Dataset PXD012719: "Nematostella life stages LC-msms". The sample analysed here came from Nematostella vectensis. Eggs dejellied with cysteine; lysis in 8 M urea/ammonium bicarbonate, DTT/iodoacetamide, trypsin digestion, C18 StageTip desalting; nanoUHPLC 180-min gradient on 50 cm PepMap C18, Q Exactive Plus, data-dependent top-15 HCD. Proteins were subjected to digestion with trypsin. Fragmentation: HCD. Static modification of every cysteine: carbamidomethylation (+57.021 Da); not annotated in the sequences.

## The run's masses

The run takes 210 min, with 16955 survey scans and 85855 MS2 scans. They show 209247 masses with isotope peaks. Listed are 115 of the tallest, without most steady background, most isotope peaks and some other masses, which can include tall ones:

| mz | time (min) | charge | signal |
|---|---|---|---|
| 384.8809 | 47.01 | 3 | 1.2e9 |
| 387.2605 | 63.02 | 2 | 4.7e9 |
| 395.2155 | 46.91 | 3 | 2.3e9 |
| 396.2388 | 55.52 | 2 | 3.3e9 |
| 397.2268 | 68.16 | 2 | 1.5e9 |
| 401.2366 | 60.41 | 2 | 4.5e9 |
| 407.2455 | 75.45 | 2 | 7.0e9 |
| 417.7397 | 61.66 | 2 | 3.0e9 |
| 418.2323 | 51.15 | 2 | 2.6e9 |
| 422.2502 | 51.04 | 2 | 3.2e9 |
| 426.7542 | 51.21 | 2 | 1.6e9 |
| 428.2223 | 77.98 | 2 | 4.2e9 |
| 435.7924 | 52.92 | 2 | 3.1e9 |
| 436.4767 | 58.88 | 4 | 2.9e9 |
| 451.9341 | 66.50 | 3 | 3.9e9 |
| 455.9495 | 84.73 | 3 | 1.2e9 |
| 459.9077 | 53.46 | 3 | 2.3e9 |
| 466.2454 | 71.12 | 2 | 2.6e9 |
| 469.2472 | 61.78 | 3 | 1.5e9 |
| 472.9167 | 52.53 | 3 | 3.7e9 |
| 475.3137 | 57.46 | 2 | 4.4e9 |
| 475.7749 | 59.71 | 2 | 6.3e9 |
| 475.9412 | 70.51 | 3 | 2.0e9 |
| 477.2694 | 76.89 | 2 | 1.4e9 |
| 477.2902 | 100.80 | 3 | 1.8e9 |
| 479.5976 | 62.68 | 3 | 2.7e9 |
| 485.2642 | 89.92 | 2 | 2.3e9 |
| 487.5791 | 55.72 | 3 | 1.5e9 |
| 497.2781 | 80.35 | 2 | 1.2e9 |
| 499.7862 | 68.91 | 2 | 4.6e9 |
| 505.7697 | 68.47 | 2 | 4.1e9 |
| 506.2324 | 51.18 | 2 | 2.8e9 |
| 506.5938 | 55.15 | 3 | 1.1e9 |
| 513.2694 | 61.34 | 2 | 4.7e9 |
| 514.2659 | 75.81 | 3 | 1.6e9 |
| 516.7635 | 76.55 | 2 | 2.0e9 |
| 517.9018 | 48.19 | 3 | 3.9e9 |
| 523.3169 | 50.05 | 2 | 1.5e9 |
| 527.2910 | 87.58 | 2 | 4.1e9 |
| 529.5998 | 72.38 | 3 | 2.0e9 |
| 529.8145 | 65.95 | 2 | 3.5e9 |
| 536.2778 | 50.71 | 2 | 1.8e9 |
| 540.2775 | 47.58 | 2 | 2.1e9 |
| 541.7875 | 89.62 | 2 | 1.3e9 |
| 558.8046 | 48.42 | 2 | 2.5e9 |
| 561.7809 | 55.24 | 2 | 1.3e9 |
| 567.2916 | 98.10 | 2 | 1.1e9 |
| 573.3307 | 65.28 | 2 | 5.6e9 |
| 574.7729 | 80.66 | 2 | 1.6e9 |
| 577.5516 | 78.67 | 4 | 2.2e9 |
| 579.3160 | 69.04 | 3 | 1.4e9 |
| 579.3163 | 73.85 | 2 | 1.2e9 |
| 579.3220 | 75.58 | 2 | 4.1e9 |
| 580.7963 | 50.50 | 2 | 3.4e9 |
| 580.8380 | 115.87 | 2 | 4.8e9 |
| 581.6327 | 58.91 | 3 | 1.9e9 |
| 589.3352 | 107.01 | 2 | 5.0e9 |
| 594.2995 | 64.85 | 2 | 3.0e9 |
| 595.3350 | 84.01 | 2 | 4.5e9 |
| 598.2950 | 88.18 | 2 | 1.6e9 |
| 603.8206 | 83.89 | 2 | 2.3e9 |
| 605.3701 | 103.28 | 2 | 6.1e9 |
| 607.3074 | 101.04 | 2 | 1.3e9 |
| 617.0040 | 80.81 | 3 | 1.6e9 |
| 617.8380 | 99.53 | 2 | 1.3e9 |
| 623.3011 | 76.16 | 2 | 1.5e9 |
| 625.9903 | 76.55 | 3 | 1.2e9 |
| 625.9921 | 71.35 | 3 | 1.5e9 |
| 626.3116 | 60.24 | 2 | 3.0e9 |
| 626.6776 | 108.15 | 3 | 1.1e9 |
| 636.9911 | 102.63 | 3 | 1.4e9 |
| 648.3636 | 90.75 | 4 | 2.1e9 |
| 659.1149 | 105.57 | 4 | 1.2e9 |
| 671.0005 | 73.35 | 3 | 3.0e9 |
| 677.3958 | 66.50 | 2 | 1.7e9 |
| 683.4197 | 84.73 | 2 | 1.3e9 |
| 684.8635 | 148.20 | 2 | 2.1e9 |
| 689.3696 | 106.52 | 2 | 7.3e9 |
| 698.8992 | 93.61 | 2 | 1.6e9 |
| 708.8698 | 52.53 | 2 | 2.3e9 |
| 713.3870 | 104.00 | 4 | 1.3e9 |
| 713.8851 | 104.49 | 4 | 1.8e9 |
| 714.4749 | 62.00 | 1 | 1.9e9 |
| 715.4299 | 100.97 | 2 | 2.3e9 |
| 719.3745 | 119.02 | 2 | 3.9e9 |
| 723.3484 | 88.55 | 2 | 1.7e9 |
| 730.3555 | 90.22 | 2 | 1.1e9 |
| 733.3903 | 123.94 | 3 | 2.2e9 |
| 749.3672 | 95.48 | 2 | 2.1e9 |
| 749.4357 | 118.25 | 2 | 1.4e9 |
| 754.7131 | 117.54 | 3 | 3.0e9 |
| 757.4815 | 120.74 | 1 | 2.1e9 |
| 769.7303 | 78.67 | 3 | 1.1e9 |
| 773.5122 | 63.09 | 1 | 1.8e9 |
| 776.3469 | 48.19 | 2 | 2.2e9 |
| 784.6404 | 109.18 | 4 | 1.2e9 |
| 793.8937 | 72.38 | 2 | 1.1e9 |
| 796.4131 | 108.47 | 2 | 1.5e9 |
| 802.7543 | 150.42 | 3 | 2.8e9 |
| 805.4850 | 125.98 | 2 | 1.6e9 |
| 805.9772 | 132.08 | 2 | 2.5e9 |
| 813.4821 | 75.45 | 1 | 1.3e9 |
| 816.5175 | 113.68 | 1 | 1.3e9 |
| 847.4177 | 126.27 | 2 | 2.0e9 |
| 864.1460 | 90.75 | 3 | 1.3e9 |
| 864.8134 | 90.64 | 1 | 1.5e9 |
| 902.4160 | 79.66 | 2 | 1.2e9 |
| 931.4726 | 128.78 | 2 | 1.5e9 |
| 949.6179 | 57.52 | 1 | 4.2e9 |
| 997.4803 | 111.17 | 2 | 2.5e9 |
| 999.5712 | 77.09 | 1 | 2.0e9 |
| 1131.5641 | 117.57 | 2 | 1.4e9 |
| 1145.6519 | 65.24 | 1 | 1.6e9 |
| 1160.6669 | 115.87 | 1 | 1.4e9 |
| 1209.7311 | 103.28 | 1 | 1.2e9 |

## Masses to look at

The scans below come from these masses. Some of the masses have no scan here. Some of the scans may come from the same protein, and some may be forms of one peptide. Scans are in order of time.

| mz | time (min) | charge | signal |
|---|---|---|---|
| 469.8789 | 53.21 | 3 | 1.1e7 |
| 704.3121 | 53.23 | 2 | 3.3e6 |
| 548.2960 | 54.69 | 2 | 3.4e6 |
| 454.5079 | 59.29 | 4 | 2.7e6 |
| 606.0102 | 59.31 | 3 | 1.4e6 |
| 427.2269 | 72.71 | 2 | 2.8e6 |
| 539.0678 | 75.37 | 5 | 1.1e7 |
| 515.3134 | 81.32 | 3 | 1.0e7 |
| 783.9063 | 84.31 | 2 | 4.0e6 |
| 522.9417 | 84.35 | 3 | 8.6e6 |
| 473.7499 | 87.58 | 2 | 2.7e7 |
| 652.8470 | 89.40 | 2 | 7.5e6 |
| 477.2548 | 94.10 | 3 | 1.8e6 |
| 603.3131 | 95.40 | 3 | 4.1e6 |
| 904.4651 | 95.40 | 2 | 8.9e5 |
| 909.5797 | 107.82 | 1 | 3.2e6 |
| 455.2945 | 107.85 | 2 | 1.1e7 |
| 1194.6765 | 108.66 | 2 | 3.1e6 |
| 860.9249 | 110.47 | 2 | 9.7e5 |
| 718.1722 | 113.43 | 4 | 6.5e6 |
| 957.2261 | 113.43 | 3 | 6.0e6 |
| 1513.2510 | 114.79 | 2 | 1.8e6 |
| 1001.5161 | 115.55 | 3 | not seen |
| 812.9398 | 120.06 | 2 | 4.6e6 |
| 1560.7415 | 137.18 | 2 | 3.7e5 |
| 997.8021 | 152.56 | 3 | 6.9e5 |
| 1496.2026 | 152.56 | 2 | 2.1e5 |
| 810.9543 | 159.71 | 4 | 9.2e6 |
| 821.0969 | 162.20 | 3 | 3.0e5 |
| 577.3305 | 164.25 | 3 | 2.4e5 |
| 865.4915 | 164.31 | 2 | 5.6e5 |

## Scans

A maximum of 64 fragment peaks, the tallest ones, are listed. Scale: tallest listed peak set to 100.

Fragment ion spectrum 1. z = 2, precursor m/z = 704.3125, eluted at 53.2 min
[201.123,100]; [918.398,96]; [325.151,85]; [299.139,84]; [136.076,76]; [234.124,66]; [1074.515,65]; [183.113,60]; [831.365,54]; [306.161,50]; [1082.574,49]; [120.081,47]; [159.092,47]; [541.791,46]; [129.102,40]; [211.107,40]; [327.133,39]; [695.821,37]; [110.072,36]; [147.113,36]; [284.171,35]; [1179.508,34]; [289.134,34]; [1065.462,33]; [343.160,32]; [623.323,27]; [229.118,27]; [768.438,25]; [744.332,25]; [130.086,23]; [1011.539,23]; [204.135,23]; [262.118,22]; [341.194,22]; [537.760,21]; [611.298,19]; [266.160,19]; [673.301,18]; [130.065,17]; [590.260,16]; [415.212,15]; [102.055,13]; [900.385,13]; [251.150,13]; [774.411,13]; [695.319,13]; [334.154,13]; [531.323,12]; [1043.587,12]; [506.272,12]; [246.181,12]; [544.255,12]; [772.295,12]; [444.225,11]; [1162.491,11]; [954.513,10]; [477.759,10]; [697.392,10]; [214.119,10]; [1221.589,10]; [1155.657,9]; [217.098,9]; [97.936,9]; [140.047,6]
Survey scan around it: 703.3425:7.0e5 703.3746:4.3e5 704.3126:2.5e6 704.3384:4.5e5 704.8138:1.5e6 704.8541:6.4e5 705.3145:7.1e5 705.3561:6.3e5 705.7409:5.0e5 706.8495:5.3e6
Suggested sequence: EVNFSSAEEMHK [99%]
From: Phosphodiesterase delta-like protein (NEMVEDRAFT_v1g189274, A7SFK7)
Labelled peaks:
a1	102.055
imm(H)	110.072
imm(F)	120.081
y1-18	129.102
y1-17	130.086
y1	147.113
a2	201.123
b2-18	211.107
int(VN)	214.119
b2	229.118
int(NF-28)	234.124
int(NF)	262.118
y2-18	266.160
y2	284.171
b3-18	325.151
b3	343.160
y3	415.212
y4	544.255
y10^2	590.260
y5	673.301
y6	744.332
y7	831.365
y8-18	900.385
y8	918.398
y9	1065.462
y10-17	1162.491
y10	1179.508
Apparently also in the isolation window: YYAGWADKIHGK [z=2] - y2 204.135, b2 327.133, y3 341.194, y7 768.438, y8 954.513, y9 1011.539, y10 1082.574

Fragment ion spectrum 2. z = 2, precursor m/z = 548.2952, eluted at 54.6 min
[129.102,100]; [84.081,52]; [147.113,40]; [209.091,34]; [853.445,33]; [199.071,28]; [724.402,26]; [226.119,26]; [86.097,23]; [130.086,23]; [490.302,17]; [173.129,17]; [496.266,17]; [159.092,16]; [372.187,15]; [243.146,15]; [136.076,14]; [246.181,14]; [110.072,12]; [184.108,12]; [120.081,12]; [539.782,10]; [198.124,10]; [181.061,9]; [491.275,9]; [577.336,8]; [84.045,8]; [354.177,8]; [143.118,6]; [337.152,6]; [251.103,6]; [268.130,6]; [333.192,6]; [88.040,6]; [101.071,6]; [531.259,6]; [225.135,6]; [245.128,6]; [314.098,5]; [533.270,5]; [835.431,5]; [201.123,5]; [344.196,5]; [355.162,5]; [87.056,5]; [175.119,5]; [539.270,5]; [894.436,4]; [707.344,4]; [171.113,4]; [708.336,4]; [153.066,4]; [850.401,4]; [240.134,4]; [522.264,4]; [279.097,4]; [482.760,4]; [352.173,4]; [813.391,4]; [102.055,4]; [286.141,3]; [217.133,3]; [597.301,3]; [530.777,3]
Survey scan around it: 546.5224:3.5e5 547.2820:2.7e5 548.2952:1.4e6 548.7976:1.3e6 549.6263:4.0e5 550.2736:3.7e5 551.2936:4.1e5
Suggested sequence: NKEFSPFVK [99%]
From: Glycine--tRNA ligase (NEMVEDRAFT_v1g162025, A7RRU7)
Labelled peaks:
imm(E-18)	84.045
imm(K-17)	84.081
a1	87.056
imm(E)	102.055
imm(F)	120.081
y1-18	129.102
y1-17	130.086
y1	147.113
b2-18	225.135
b2-17	226.119
b2	243.146
y2	246.181
a3	344.196
b6^2	352.173
b3-18	354.177
b3-17	355.162
b3	372.187
y8-17^2	482.760
y4	490.302
y8^2	491.275
p-17^2	539.782
y5	577.336
y6	724.402
y7-18	835.431
b7	850.401
y7	853.445

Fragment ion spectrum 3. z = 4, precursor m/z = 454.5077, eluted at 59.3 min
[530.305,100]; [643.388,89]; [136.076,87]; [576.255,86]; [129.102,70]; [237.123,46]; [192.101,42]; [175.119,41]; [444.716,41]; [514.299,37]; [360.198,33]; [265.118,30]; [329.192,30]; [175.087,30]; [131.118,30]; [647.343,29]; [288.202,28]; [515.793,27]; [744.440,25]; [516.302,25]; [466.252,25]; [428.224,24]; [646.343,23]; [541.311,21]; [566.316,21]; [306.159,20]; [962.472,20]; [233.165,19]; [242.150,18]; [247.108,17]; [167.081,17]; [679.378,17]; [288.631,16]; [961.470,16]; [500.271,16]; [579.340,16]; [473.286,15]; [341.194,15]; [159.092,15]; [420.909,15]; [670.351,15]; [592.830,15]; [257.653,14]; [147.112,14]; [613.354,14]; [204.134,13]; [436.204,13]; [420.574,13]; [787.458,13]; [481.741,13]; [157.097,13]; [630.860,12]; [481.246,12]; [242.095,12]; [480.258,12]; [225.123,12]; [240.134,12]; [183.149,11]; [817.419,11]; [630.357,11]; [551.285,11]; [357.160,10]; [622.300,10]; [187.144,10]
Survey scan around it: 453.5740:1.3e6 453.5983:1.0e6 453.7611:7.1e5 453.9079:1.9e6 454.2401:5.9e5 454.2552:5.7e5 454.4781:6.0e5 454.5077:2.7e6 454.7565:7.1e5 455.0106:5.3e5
Suggested sequence: KLEELATGSVYHALRK [90%]
From: Uncharacterized protein (NEMVEDRAFT_v1g197215, A7RHI9)
Labelled peaks:
y1-18	129.102
imm(Y)	136.076
y1	147.112
b4	500.271
y9^2	515.793
y10^2	566.316
y11-18^2	592.830
b5	613.354
y6	787.458
Apparently also in the isolation window: LQGVGSFEISHGK [z=3] - y2 204.134, b2 242.150, y3 341.194, y4 428.224, y5 541.311, y6 670.351, y7 817.419, y9 961.470

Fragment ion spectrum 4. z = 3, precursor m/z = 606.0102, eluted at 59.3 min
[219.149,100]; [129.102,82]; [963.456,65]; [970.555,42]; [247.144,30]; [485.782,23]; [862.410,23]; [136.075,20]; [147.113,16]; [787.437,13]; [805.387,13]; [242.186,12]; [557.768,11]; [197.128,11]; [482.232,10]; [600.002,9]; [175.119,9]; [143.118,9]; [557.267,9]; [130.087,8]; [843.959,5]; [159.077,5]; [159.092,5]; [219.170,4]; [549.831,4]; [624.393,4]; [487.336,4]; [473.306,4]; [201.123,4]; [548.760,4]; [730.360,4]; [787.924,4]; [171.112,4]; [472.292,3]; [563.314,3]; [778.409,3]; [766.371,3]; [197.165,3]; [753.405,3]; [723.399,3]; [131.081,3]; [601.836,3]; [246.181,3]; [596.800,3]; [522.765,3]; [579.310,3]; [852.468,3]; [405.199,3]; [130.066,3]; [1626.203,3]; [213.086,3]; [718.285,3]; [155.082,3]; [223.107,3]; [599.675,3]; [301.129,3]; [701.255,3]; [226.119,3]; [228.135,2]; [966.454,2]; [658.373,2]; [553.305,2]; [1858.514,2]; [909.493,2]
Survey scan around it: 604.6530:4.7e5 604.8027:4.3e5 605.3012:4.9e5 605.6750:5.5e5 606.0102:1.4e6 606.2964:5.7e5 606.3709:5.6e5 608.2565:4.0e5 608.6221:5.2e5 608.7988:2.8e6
Suggested sequence: KLEELATGSVYHALRK at M+1 [90%]
From: Uncharacterized protein (NEMVEDRAFT_v1g197215, A7RHI9)
Labelled peaks:
y1-18	129.102
y1-17	130.087
imm(Y)	136.075
y1	147.113
b2	242.186
y4	487.336
p-18^3	599.675
p-17^3	600.002
y11^2	601.836
y5	624.393
y12^2	658.373
y14-18^2	778.409
y15^2	843.959

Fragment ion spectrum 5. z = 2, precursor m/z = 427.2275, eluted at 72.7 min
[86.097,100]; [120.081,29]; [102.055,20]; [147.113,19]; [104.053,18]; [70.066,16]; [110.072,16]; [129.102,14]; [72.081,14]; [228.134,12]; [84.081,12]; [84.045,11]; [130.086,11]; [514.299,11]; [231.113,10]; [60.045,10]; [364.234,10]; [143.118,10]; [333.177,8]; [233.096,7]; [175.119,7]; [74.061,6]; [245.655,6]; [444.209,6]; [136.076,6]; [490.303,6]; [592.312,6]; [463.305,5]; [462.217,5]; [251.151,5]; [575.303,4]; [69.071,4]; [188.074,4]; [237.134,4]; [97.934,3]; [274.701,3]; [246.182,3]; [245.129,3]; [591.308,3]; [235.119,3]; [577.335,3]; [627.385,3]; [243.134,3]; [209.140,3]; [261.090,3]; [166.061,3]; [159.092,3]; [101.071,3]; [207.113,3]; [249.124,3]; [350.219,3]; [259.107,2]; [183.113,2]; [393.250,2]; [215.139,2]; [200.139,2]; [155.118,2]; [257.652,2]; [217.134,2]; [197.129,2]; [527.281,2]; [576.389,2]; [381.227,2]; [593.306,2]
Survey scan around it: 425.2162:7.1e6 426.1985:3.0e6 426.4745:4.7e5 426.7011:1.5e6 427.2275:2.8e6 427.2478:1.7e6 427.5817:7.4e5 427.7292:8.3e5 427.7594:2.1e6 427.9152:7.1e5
Relative to scan 2, the neutral mass is about 242.14 Da lighter. The peaks in common include scan 2's y1, y2, y4 and y5.
Suggested sequence: EFSPFVK [99%]
From: Glycine--tRNA ligase (NEMVEDRAFT_v1g162025, A7RRU7)
Labelled peaks:
imm(S)	60.045
imm(P)	70.066
imm(V)	72.081
imm(E-18)	84.045
imm(K-17)	84.081
a1	102.055
imm(F)	120.081
y1-18	129.102
y1-17	130.086
y1	147.113
y4^2	245.655
y2	246.182
a2	249.124
b2-18	259.107
y3	393.250
y4	490.303
y5	577.335

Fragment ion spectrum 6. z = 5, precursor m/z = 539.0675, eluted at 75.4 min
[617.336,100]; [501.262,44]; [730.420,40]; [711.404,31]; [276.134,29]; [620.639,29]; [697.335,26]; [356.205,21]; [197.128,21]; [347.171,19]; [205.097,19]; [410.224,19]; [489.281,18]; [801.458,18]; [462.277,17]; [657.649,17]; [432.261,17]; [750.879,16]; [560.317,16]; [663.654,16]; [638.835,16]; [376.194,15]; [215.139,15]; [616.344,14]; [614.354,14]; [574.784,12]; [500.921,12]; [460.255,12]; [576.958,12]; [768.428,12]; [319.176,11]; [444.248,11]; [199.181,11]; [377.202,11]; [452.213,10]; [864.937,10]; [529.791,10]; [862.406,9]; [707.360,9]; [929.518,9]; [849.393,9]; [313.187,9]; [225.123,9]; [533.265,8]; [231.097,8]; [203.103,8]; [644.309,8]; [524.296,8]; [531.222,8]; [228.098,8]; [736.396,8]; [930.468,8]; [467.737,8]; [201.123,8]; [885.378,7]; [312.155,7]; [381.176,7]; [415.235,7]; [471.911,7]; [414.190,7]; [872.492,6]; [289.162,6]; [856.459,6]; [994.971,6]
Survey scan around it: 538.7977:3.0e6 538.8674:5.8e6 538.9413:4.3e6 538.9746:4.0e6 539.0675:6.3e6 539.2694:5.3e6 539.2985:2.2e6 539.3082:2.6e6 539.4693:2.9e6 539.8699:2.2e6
Suggested sequence: ELSSALTEMDISHKVDDSSGSIGRR at M+1 [90%]
From: Glycine--tRNA ligase (NEMVEDRAFT_v1g162025, A7RRU7)
Labelled peaks:
a2	215.139
b2-18	225.123
b3-18	312.155
y8^2	410.224
y9^2	467.737
y13^3	471.911
y14^3	500.921
y11^2	574.784
y16^3	576.958
y17^3	620.639
y12^2	638.835
y18^3	663.654
y19^3	697.335
y13^2	707.360
y14^2	750.879
y16^2	864.937
y17^2	930.468
y18^2	994.971

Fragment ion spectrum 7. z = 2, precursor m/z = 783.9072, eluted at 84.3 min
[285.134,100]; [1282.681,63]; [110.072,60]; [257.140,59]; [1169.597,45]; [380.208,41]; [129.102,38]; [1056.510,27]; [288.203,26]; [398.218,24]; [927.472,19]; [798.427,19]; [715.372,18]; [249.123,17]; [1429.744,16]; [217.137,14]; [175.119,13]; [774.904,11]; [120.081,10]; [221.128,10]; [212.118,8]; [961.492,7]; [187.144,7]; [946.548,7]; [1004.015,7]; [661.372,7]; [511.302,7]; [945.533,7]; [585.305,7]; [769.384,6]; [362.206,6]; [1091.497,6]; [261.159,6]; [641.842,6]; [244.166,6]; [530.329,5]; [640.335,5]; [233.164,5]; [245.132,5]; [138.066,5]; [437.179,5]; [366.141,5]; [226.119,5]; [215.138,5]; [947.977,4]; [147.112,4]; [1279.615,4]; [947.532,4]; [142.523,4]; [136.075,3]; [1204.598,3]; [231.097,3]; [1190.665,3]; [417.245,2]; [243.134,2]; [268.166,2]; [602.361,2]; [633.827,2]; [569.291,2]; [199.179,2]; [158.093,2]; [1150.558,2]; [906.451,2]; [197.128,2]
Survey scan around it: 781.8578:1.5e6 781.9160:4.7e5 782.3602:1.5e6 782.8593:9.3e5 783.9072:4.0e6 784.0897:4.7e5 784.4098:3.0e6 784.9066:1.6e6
Suggested sequence: HFILEEHMLEIR [99%]
From: Glycine--tRNA ligase (NEMVEDRAFT_v1g162025, A7RRU7)
Labelled peaks:
imm(H)	110.072
imm(F)	120.081
y1-17	158.093
y1	175.119
int(LE-28)	215.138
int(ML-28)	217.137
int(FI-28)	233.164
int(LE)	243.134
int(ML)	245.132
a2	257.140
int(FI)	261.159
b2	285.134
y2	288.203
b3-18	380.208
b3	398.218
y3	417.245
b4	511.302
y4	530.329
y9^2	585.305
b5	640.335
y10^2	641.842
y5	661.372
y11^2	715.372
b6	769.384
p-18^2	774.904
y6	798.427
b7	906.451
y7	927.472
y8	1056.510
b9	1150.558
y9	1169.597
b10	1279.615
y10	1282.681
y11	1429.744

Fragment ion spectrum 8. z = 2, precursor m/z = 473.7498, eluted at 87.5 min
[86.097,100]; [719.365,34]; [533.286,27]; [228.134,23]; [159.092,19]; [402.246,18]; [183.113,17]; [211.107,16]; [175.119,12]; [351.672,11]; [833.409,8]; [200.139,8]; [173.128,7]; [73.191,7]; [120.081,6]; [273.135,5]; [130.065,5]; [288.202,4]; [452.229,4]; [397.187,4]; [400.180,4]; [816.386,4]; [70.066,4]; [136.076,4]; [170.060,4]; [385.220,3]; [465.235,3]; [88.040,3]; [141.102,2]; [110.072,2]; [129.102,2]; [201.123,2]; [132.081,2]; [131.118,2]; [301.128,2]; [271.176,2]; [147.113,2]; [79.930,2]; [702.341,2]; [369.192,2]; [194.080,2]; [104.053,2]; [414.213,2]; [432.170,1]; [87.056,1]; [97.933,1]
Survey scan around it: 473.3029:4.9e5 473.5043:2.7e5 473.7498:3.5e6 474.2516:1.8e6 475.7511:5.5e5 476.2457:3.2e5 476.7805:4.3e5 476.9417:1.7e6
Suggested sequence: LNWMNLR [99%]
From: Phosphodiesterase delta-like protein (NEMVEDRAFT_v1g189274, A7SFK7)
Labelled peaks:
imm(L/I)	86.097
imm(N)	87.056
imm(M)	104.053
imm(W)	159.092
y1	175.119
a2	200.139
b2-17	211.107
b2	228.134
y2-17	271.176
int(NW-28)	273.135
y2	288.202
int(NW)	301.128
y5-17^2	351.672
y3-17	385.220
b3-17	397.187
y3	402.246
b3	414.213
int(NWM)	432.170
p-17^2	465.235
y4	533.286
y5-17	702.341
y5	719.365
y6-17	816.386
y6	833.409

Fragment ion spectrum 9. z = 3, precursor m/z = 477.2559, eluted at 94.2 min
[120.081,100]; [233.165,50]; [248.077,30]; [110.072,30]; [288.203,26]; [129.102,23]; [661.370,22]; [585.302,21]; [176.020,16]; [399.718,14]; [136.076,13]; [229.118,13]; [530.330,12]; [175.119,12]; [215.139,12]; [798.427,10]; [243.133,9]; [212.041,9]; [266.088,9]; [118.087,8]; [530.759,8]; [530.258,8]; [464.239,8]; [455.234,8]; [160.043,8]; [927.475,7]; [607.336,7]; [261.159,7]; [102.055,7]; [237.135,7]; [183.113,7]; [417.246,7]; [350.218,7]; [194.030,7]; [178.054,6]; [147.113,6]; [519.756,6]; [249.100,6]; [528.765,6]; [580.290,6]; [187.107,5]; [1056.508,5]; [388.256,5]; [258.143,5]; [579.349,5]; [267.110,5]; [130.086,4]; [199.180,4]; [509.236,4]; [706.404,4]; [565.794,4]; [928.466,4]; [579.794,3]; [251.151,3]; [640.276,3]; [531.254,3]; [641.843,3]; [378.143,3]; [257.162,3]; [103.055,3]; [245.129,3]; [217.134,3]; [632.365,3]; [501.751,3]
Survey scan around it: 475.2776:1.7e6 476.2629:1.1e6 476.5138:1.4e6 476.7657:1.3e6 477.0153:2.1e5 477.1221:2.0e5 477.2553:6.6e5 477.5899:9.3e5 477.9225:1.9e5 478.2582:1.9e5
Relative to scan 7, the neutral mass is about 137.05 Da lighter. The peaks in common include that scan's y3, y4, y5, y6, y7, y8, y9^2 and y10^2. Moved by the same mass: scan 7's b3 to 261.159 (b2 here).
Suggested sequence: FILEEHMLEIR [99%]
From: Glycine--tRNA ligase (NEMVEDRAFT_v1g162025, A7RRU7)
Labelled peaks:
imm(E)	102.055
imm(H)	110.072
imm(F)	120.081
y1	175.119
int(LE-28)	215.139
a2	233.165
int(LE)	243.133
int(ML)	245.129
int(EH-18)	249.100
b2	261.159
int(EH)	267.110
y2	288.203
y6^2	399.718
y3	417.246
y7-18^2	455.234
y7^2	464.239
int(LEEH)	509.236
y8-18^2	519.756
y8^2	528.765
y4	530.330
y9^2	585.302
y10^2	641.843
y5	661.370
y6	798.427
y7	927.475
y8	1056.508

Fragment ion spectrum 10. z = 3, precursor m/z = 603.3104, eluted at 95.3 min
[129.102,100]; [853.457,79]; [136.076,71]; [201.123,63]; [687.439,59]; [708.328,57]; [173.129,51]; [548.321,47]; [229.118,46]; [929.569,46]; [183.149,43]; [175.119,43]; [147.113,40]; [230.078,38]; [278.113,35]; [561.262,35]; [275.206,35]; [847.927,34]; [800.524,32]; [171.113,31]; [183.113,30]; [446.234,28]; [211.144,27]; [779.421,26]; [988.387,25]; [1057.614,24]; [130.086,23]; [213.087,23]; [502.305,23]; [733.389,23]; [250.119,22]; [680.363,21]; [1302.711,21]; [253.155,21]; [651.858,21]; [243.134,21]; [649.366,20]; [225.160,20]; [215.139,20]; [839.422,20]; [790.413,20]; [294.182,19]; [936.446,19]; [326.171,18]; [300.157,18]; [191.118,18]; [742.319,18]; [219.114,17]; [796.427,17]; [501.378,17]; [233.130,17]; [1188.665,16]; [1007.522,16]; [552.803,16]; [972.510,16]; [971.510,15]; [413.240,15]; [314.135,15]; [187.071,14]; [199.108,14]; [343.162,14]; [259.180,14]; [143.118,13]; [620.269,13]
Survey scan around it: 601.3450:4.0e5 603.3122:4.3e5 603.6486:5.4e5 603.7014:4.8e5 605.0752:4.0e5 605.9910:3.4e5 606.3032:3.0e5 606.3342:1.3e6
Suggested sequence: IDNYNMQELGELIKK [90%]
From: Glycine--tRNA ligase (NEMVEDRAFT_v1g162025, A7RRU7)
Labelled peaks:
y1-18	129.102
y1-17	130.086
imm(Y)	136.076
y1	147.113
a2	201.123
b2	229.118
y2	275.206
int(ELG)	300.157
b3	343.162
int(LGEL)	413.240
y4	501.378
b5	620.269
y11^2	651.858
y6	687.439
y12^2	733.389
y13^2	790.413
y7	800.524
y14-17^2	839.422
y14^2	847.927
y8	929.569
y9	1057.614
y10	1188.665
y11	1302.711

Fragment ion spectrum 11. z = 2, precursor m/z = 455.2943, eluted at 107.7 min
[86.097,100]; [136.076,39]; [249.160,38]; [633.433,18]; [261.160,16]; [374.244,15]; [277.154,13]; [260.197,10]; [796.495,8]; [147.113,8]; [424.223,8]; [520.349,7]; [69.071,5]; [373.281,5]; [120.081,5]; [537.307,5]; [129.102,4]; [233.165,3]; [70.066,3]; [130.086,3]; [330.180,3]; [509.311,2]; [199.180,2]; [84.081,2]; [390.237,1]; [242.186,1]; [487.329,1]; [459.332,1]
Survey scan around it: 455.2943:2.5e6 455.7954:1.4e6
Suggested sequence: IYLFLIK [99%]
From: Glycine--tRNA ligase (NEMVEDRAFT_v1g162025, A7RRU7)
Labelled peaks:
imm(K-17)	84.081
imm(L/I)	86.097
imm(F)	120.081
y1-18	129.102
y1-17	130.086
imm(Y)	136.076
y1	147.113
int(LF-28)	233.165
y2-18	242.186
a2	249.160
y2	260.197
int(LF)	261.160
b2	277.154
y3	373.281
int(LFL)	374.244
b3	390.237
int(YLF)	424.223
int(LFLI)	487.329
a4	509.311
y4	520.349
b4	537.307
y5	633.433
y6	796.495

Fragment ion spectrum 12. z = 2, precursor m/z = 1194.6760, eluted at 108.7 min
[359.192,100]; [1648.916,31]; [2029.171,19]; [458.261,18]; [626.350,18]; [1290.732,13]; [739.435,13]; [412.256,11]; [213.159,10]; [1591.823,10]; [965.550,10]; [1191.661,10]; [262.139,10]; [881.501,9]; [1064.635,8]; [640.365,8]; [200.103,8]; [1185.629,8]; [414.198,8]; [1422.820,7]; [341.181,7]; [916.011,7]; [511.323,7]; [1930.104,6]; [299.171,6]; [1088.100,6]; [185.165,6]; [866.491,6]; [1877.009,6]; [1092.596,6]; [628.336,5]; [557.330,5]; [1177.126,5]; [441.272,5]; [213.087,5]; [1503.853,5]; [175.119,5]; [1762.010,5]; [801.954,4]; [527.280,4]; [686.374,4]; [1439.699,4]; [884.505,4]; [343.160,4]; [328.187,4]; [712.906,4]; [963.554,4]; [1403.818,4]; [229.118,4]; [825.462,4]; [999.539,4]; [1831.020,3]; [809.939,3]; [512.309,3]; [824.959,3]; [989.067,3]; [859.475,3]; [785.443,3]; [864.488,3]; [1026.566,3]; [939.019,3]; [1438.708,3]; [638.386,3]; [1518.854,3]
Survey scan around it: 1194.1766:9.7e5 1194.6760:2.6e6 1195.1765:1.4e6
Suggested sequence: LVAQVDLPEPVKVDVVEVVPDK at M+1 [99%]
From: Glycine--tRNA ligase (NEMVEDRAFT_v1g162025, A7RRU7)
Labelled peaks:
a2	185.165
int(AQ)	200.103
int(PD)	213.087
b2	213.159
int(DL)	229.118
y2	262.139
int(VAQ)	299.171
int(VDL)	328.187
y3-18	341.181
int(QVD)	343.160
y3	359.192
b4	412.256
int(AQVD)	414.198
y4	458.261
b5	511.323
y5	557.330
b6	626.350
int(PVKVDV)	638.386
y6	686.374
b7	739.435
y7	785.443
b15^2	801.954
y15^2	824.959
y15^2 M+1	825.462
y8-18	866.491
y16^2	881.501
y8	884.505
b17^2	916.011
y17^2	939.019
b18^2	965.550
y9	999.539
y20^2	1088.100
y13	1422.820
b14	1503.853
y15	1648.916
y16	1762.010
b17	1831.020
y17	1877.009
b18	1930.104
b19	2029.171

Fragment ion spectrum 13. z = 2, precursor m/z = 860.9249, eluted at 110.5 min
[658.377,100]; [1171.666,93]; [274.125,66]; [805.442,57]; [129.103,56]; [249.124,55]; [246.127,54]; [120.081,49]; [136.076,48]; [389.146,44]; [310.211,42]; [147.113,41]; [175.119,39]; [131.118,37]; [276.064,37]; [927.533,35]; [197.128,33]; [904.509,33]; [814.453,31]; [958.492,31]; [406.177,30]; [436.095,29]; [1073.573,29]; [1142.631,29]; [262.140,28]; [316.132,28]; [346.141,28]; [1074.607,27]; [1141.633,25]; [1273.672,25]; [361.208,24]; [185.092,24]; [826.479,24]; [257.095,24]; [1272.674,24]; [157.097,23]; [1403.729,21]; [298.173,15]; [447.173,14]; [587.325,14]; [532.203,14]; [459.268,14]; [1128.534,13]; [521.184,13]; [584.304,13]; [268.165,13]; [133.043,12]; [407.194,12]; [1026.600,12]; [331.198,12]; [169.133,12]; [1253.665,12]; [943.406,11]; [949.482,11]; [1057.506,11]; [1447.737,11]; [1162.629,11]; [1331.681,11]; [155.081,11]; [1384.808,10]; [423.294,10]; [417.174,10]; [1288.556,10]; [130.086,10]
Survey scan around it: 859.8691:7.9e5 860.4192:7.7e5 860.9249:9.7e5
Suggested sequence: unknown

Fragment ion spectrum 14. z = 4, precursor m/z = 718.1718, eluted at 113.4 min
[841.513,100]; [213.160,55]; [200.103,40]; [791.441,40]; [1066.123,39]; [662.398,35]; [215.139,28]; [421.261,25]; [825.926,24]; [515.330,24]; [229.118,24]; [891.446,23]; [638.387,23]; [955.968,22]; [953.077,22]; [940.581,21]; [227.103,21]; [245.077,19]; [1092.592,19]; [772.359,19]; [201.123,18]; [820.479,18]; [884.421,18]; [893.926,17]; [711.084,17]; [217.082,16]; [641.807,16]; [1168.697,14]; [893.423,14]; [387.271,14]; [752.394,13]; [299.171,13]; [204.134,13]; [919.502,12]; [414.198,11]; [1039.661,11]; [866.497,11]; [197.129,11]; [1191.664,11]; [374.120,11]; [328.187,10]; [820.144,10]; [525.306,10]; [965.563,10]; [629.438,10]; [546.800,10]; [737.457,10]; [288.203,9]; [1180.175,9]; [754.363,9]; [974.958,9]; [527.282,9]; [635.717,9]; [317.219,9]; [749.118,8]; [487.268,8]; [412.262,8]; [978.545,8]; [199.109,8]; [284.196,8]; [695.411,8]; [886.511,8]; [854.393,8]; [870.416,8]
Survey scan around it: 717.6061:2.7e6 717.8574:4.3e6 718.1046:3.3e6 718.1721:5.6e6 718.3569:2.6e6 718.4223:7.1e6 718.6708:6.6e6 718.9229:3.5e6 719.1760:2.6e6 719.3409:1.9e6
Suggested sequence: LVAQVDLPEPVKVDVVEVVPDKAILGK [99%]
From: Glycine--tRNA ligase (NEMVEDRAFT_v1g162025, A7RRU7)
Labelled peaks:
y2	204.134
b2	213.160
b3	284.196
int(VAQ)	299.171
y3	317.219
int(VDL)	328.187
b4	412.262
int(AQVD)	414.198
y8^2	421.261
int(PDKAI)	525.306
y6	629.438
y18^3	635.717
int(PVKVDV)	638.387
y20^3	711.084
y23^3	820.144
y23^3 M+1	820.479
y8	841.513
y25^3	886.511
y9	940.581
y18^2	953.077
b18^2	965.563
y10	1039.661
y20^2	1066.123
y11	1168.697
y22^2	1180.175

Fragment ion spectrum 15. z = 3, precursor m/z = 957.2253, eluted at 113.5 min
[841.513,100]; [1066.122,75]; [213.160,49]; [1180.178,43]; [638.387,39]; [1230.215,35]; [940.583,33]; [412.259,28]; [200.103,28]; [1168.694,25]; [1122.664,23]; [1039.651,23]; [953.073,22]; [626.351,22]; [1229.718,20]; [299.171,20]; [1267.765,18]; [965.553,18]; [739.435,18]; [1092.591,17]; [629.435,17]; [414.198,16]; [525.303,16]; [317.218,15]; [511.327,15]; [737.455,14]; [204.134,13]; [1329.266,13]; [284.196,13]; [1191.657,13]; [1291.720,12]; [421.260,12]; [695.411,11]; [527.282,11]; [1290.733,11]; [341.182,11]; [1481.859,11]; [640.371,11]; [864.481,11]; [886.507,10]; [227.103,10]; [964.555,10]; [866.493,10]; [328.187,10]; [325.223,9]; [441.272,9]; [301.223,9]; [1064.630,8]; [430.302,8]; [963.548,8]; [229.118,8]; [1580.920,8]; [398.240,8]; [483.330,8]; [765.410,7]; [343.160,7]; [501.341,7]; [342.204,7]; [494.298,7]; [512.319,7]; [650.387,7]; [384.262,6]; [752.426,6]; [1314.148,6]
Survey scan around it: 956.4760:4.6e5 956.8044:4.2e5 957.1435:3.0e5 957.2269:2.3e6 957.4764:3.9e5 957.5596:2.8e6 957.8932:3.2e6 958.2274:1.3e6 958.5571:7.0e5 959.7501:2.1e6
Same neutral mass as scan 14, in a different charge state and at about the same time. Shared peaks include that scan's y8^2, y9, y10, y11, y18^2, y20^2, y22^2 and y25^3.
Suggested sequence: LVAQVDLPEPVKVDVVEVVPDKAILGK [99%]
From: Glycine--tRNA ligase (NEMVEDRAFT_v1g162025, A7RRU7)
Labelled peaks:
int(AQ)	200.103
y2	204.134
b2	213.160
int(PE)	227.103
int(DL)	229.118
b3	284.196
int(VAQ)	299.171
y3	317.218
int(PVK)	325.223
int(VDL)	328.187
int(PDK)	341.182
int(QVD)	343.160
a4	384.262
int(VAQV)	398.240
b4	412.259
int(AQVD)	414.198
y8^2	421.260
y4	430.302
a5	483.330
b5-17	494.298
y5	501.341
b5	511.327
int(PDKAI)	525.303
b6	626.351
y6	629.435
int(PVKVDV)	638.387
int(PEPVKV)	650.387
b7	739.435
b14^2	752.426
y8	841.513
y25^3	886.507
y9	940.583
y18^2	953.073
b18^2	965.553
y10	1039.651
y20^2	1066.122
y21^2	1122.664
y11	1168.694
y22^2	1180.178
y23^2	1229.718
y23^2 M+1	1230.215
y12	1267.765
y25^2	1329.266
y14	1481.859
y15	1580.920

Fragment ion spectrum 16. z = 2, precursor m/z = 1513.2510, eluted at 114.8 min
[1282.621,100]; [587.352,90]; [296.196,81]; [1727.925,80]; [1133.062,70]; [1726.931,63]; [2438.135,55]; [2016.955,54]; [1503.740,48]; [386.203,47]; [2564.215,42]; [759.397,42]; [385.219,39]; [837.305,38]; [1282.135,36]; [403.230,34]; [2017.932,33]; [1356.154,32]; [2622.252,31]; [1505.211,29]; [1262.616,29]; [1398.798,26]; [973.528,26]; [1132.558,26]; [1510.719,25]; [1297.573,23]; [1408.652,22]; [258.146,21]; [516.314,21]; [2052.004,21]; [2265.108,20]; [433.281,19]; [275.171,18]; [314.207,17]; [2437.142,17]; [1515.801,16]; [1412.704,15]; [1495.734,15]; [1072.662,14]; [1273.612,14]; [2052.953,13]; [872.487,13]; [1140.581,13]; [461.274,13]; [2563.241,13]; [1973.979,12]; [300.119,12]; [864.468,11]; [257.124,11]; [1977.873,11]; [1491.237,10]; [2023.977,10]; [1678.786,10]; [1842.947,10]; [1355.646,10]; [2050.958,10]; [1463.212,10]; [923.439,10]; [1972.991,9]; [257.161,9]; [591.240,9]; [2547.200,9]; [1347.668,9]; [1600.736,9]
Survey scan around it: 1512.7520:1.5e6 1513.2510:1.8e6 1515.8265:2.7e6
Suggested sequence: VTLFPSDYQMDGRPAMQ(deam)ITLGDAIQQK at M+1 [80%] or VTLFPSDYQMDGRPAMQITLGDAIQQK at M+2 [10%]
From: Glycine--tRNA ligase (NEMVEDRAFT_v1g162025, A7RRU7)
Labelled peaks, taking the likeliest candidate:
int(QQ)	257.124
y2-18	257.161
y2-17	258.146
y2	275.171
b3-18	296.196
int(PSD)	300.119
b3	314.207
y3-18	385.219
y3-17	386.203
y3	403.230
a4	433.281
b4	461.274
y4	516.314
y5	587.352
int(PSDYQ)	591.240
y7	759.397
y16^2	864.468
y8	872.487
b8	923.439
y9	973.528
y20^2	1133.062
y23-18^2	1273.612
y23^2	1282.621
b11	1297.573
y24^2	1356.154
y25^2	1412.704
y26^2	1463.212
p-18^2	1503.740
b13	1510.719
b15	1678.786
y16	1727.925
y17	1842.947
y18	1973.979
y20	2265.108
b22	2438.135
y23-17	2547.200
y23	2564.215
b24	2622.252

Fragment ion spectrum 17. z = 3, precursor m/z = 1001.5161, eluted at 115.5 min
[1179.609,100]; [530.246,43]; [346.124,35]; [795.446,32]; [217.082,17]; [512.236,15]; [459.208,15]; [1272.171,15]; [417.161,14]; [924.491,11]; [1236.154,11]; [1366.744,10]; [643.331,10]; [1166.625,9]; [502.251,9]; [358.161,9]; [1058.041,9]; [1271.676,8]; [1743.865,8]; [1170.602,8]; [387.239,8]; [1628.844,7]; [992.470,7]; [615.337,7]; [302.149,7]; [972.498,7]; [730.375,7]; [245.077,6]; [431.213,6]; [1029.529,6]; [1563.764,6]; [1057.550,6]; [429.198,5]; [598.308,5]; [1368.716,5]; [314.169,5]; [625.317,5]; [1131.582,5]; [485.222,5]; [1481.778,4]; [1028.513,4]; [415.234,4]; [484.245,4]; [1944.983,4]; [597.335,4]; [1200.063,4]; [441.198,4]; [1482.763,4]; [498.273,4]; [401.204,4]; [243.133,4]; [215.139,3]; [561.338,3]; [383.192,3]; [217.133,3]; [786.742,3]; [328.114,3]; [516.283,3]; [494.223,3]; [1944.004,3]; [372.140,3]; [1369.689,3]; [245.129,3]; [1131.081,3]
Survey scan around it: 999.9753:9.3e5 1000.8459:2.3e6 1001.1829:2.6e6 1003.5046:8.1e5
Suggested sequence: TDEIAIPFGITVDFDTVNKEPHTATLR at M+2 [99%]
From: Glycine--tRNA ligase (NEMVEDRAFT_v1g162025, A7RRU7)
Labelled peaks:
int(IT)	215.139
b2	217.082
int(PF-28)	217.133
int(EI)	243.133
int(DE)	245.077
int(PF)	245.129
int(PFG)	302.149
int(EIA)	314.169
b3-18	328.114
b3	346.124
int(DEI)	358.161
int(IPFG)	415.234
int(DEIA)	429.198
a4	431.213
b4-18	441.198
b4	459.208
a5	502.251
b5-18	512.236
int(PFGIT)	516.283
b5	530.246
y5	561.338
a6	615.337
b6-18	625.317
b6	643.331
y7	795.446
y8	924.491
y17^2	972.498
b10	1057.550
y20^2	1131.081
y20^2 M+1	1131.582
y10	1166.625
y21-18^2	1170.602
y21^2	1179.609
y22^2	1236.154
y23^2	1271.676
y23^2 M+1	1272.171
y12	1366.744
y13	1481.778
y14	1628.844
y15	1743.865
y17	1944.004

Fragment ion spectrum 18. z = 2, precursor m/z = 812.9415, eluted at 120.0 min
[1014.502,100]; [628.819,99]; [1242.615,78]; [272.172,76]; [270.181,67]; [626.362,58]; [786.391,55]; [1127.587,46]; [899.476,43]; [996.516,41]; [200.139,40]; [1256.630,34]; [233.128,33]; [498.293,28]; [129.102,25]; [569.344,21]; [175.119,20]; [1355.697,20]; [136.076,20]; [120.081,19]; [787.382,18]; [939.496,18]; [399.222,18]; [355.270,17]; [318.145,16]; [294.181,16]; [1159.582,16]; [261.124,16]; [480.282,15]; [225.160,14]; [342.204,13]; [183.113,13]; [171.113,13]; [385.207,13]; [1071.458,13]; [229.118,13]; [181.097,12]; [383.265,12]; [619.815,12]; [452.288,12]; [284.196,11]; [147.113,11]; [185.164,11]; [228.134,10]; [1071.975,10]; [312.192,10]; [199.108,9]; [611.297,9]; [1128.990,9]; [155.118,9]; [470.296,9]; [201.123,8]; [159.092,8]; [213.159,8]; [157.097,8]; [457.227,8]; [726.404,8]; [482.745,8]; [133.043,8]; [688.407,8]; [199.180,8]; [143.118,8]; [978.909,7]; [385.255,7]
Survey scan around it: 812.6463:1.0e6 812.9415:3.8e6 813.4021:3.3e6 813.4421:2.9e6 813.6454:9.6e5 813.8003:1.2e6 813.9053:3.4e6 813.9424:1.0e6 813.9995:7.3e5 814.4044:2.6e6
Suggested sequence: VGLLDIDLCGPSIPR [99%]
From: Cytosolic Fe-S cluster assembly factor NUBP2 homolog (v1g229988, A7SE07)
Labelled peaks:
a2	129.102
imm(C(cam))	133.043
int(GL-28)	143.118
b2	157.097
int(GL)	171.113
y1	175.119
int(SI-18)	183.113
int(SI)	201.123
int(LD)	229.118
b3	270.181
y2	272.172
int(GLL)	284.196
int(LLD)	342.204
a4	355.270
b4	383.265
y3	385.255
int(GLLD)	399.222
int(LDID)	457.227
a5	470.296
b5-18	480.282
b5	498.293
y5	569.344
y6	626.362
b7	726.404
y7	786.391
y8	899.476
y9	1014.502
y10	1127.587
y11	1242.615
y12	1355.697

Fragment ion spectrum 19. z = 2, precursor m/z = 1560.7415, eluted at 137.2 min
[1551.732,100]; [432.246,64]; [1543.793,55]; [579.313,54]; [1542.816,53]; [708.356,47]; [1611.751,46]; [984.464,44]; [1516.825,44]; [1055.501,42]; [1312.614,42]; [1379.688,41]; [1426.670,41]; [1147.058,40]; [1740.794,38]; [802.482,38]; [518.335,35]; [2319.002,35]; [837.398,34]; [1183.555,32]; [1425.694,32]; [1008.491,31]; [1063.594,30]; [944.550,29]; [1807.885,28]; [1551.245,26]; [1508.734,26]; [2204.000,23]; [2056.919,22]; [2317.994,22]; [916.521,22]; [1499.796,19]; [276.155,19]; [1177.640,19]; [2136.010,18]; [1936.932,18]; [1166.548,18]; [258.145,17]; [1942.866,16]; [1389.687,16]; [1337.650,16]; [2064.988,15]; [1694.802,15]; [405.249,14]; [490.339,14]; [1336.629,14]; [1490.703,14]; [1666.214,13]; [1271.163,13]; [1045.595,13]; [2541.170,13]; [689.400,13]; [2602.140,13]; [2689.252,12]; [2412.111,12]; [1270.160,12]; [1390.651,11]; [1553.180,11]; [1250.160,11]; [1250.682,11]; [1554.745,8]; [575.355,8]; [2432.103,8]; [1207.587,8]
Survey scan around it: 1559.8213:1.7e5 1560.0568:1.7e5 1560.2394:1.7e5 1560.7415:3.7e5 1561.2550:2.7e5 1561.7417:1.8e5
Suggested sequence: KLYIGNLNFNSDEGEIEQAFEEFGVEK at M+1 [99%]
From: RRM domain-containing protein (NEMVEDRAFT_v1g133819, A7SV94)
Labelled peaks:
y2-18	258.145
y2	276.155
b3	405.249
y4	432.246
a4	490.339
b4	518.335
b5	575.355
y5	579.313
b6	689.400
y6	708.356
b7	802.482
y7	837.398
b8	916.521
y8	984.464
b9-18	1045.595
y9	1055.501
b9	1063.594
y10-17	1166.548
b10	1177.640
y10	1183.555
y11	1312.614
b12	1379.688
y12	1425.694
b13-18	1490.703
b13	1508.734
p-18^2	1551.245
p-17^2	1551.732
y13	1554.745
y14	1611.751
b15	1694.802
y15	1740.794
b16	1807.885
b17	1936.932
y17	1942.866
y18	2056.919
b18	2064.988
b19	2136.010
y19	2204.000
y20	2317.994
y20 M+1	2319.002
b21	2412.111
b22	2541.170
y23	2602.140

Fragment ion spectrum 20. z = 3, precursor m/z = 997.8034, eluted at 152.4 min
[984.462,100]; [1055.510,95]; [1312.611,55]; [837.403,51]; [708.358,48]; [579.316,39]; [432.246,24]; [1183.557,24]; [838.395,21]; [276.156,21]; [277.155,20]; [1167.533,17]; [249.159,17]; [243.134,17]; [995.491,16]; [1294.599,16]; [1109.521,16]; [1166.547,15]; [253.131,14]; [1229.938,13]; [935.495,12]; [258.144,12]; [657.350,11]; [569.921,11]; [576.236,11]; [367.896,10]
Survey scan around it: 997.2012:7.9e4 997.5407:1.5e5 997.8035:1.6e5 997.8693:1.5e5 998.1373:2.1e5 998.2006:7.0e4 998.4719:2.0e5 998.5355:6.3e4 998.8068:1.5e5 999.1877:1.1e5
Suggested sequence: LYIGNLNFNSDEGEIEQAFEEFGVEK [90%]
From: RRM domain-containing protein (NEMVEDRAFT_v1g133819, A7SV94)
Labelled peaks:
int(EI)	243.134
a2	249.159
y2-18	258.144
y2	276.156
b2	277.155
y4	432.246
y5	579.316
y6	708.358
y7	837.403
b8	935.495
y8	984.462
y9	1055.510
y10-17	1166.547
y10	1183.557
y11-18	1294.599
y11	1312.611

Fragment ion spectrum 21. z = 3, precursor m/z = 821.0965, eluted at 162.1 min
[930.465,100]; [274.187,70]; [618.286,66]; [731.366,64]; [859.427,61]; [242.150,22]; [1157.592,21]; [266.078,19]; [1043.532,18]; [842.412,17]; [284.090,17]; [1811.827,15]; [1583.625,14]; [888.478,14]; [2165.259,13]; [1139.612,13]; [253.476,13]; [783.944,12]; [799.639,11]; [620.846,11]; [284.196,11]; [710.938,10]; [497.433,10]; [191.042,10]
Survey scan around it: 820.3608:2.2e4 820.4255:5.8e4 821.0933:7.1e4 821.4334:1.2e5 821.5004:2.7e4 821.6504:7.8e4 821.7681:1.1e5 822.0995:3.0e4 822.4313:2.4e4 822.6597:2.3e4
Suggested sequence: GLLQYEALMALTNLAQLNDDVR [90%]
From: Protein unc-45 homolog B (NEMVEDRAFT_v1g146974, A7T5P6)
Labelled peaks:
int(LQ)	242.150
y2	274.187
b3	284.196
y5	618.286
y6	731.366
y7-17	842.412
y7	859.427
b8	888.478
y8	930.465
y9	1043.532
y10	1157.592

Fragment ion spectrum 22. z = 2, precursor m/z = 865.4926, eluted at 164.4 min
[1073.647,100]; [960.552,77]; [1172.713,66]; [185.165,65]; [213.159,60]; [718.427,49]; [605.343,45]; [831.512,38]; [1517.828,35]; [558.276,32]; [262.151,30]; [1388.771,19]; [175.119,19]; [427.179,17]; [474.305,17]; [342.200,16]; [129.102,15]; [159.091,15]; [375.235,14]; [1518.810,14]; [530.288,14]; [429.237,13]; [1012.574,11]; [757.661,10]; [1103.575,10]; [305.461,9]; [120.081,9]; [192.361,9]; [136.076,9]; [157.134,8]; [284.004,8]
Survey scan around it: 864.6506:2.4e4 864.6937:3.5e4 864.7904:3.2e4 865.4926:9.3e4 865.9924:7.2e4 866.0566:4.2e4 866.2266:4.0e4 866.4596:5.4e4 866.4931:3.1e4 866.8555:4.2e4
Suggested sequence: LVESEVLEILMVLSR [99%]
From: Protein unc-45 homolog B (NEMVEDRAFT_v1g146974, A7T5P6)
Labelled peaks:
y1	175.119
a2	185.165
b2	213.159
y2	262.151
b3	342.200
y3	375.235
b4	429.237
y4	474.305
b5	558.276
y5	605.343
y6	718.427
y7	831.512
y8	960.552
y9	1073.647
y10	1172.713
y12	1388.771
y13	1517.828

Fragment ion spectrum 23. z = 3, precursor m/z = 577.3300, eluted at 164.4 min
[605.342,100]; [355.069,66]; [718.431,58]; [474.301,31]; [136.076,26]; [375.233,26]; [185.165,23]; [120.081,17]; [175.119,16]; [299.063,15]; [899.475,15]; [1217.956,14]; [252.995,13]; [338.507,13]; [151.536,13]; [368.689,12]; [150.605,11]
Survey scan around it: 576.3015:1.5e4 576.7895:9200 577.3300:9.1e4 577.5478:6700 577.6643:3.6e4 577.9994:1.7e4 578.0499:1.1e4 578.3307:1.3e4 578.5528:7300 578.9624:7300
Same neutral mass as scan 22, in a different charge state and at about the same time. The peaks in common include that scan's y1, y3, y4, y5 and y6.
Suggested sequence: LVESEVLEILMVLSR [90%]
From: Protein unc-45 homolog B (NEMVEDRAFT_v1g146974, A7T5P6)
Labelled peaks:
y1	175.119
a2	185.165
y3	375.233
y4	474.301
y5	605.342
y6	718.431
b8	899.475

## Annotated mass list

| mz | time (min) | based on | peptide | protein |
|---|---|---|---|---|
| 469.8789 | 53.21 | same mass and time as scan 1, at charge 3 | EVNFSSAEEMHK | Phosphodiesterase delta-like protein (A7SFK7) |
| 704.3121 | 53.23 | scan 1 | EVNFSSAEEMHK | Phosphodiesterase delta-like protein (A7SFK7) |
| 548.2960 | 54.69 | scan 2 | NKEFSPFVK | Glycine--tRNA ligase (A7RRU7) |
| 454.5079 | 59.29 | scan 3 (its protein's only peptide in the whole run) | KLEELATGSVYHALRK | Uncharacterized protein (A7RHI9) (rests on one peptide) |
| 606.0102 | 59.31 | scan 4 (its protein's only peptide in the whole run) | KLEELATGSVYHALRK at M+1 | Uncharacterized protein (A7RHI9) (rests on one peptide) |
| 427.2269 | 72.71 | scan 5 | EFSPFVK | Glycine--tRNA ligase (A7RRU7) |
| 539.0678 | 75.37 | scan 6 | ELSSALTEMDISHKVDDSSGSIGRR at M+1 | Glycine--tRNA ligase (A7RRU7) |
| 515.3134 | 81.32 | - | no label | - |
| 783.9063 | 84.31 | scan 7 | HFILEEHMLEIR | Glycine--tRNA ligase (A7RRU7) |
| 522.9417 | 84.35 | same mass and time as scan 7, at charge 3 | HFILEEHMLEIR | Glycine--tRNA ligase (A7RRU7) |
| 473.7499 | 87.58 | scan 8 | LNWMNLR | Phosphodiesterase delta-like protein (A7SFK7) |
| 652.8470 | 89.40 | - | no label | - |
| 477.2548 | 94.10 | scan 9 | FILEEHMLEIR | Glycine--tRNA ligase (A7RRU7) |
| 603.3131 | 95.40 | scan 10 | IDNYNMQELGELIKK | Glycine--tRNA ligase (A7RRU7) |
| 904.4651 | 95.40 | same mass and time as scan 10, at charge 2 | IDNYNMQELGELIKK | Glycine--tRNA ligase (A7RRU7) |
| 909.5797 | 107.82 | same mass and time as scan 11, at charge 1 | IYLFLIK | Glycine--tRNA ligase (A7RRU7) |
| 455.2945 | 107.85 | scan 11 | IYLFLIK | Glycine--tRNA ligase (A7RRU7) |
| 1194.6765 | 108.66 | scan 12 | LVAQVDLPEPVKVDVVEVVPDK at M+1 | Glycine--tRNA ligase (A7RRU7) |
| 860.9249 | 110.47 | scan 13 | no label | - |
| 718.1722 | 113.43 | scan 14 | LVAQVDLPEPVKVDVVEVVPDKAILGK | Glycine--tRNA ligase (A7RRU7) |
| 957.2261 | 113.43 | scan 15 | LVAQVDLPEPVKVDVVEVVPDKAILGK | Glycine--tRNA ligase (A7RRU7) |
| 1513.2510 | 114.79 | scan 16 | VTLFPSDYQMDGRPAMQ(deam)ITLGDAIQQK at M+1 (uncertain) | Glycine--tRNA ligase (A7RRU7) |
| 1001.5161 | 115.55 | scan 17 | TDEIAIPFGITVDFDTVNKEPHTATLR at M+2 | Glycine--tRNA ligase (A7RRU7) |
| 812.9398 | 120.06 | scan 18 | VGLLDIDLCGPSIPR | v1g229988 |
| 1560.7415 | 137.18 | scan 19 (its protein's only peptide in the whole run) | KLYIGNLNFNSDEGEIEQAFEEFGVEK at M+1 | RRM domain-containing protein (A7SV94) (rests on one peptide) |
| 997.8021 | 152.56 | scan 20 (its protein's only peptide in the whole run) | LYIGNLNFNSDEGEIEQAFEEFGVEK | RRM domain-containing protein (A7SV94) (rests on one peptide) |
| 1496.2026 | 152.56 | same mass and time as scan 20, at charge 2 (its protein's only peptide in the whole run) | LYIGNLNFNSDEGEIEQAFEEFGVEK | RRM domain-containing protein (A7SV94) (rests on one peptide) |
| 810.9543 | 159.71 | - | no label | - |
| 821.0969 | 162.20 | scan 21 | GLLQYEALMALTNLAQLNDDVR | Protein unc-45 homolog B (A7T5P6) |
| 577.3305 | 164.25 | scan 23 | LVESEVLEILMVLSR | Protein unc-45 homolog B (A7T5P6) |
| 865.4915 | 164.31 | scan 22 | LVESEVLEILMVLSR | Protein unc-45 homolog B (A7T5P6) |

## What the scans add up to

- Scans 1 and 8: 2 peptides of Phosphodiesterase delta-like protein (NEMVEDRAFT_v1g189274, A7SFK7). These scans cover residues 16-22 and 61-72 of its 149 residues.
- Scans 2, 5, 6, 7, 9, 10, 11, 12, 14, 15, 16 and 17: 11 peptides of Glycine--tRNA ligase (NEMVEDRAFT_v1g162025, A7RRU7). These scans cover residues 114-125, 192-206, 319-345, 359-365, 426-452, 571-604 and 608-634 of its 681 residues.
- Scans 19 and 20: 2 peptides of RRM domain-containing protein (NEMVEDRAFT_v1g133819, A7SV94). These scans cover residues 10-36 of its 81 residues.
- Scans 21, 22 and 23: 2 peptides of Protein unc-45 homolog B (NEMVEDRAFT_v1g146974, A7T5P6). These scans cover residues 1-22 and 154-168 of its 199 residues.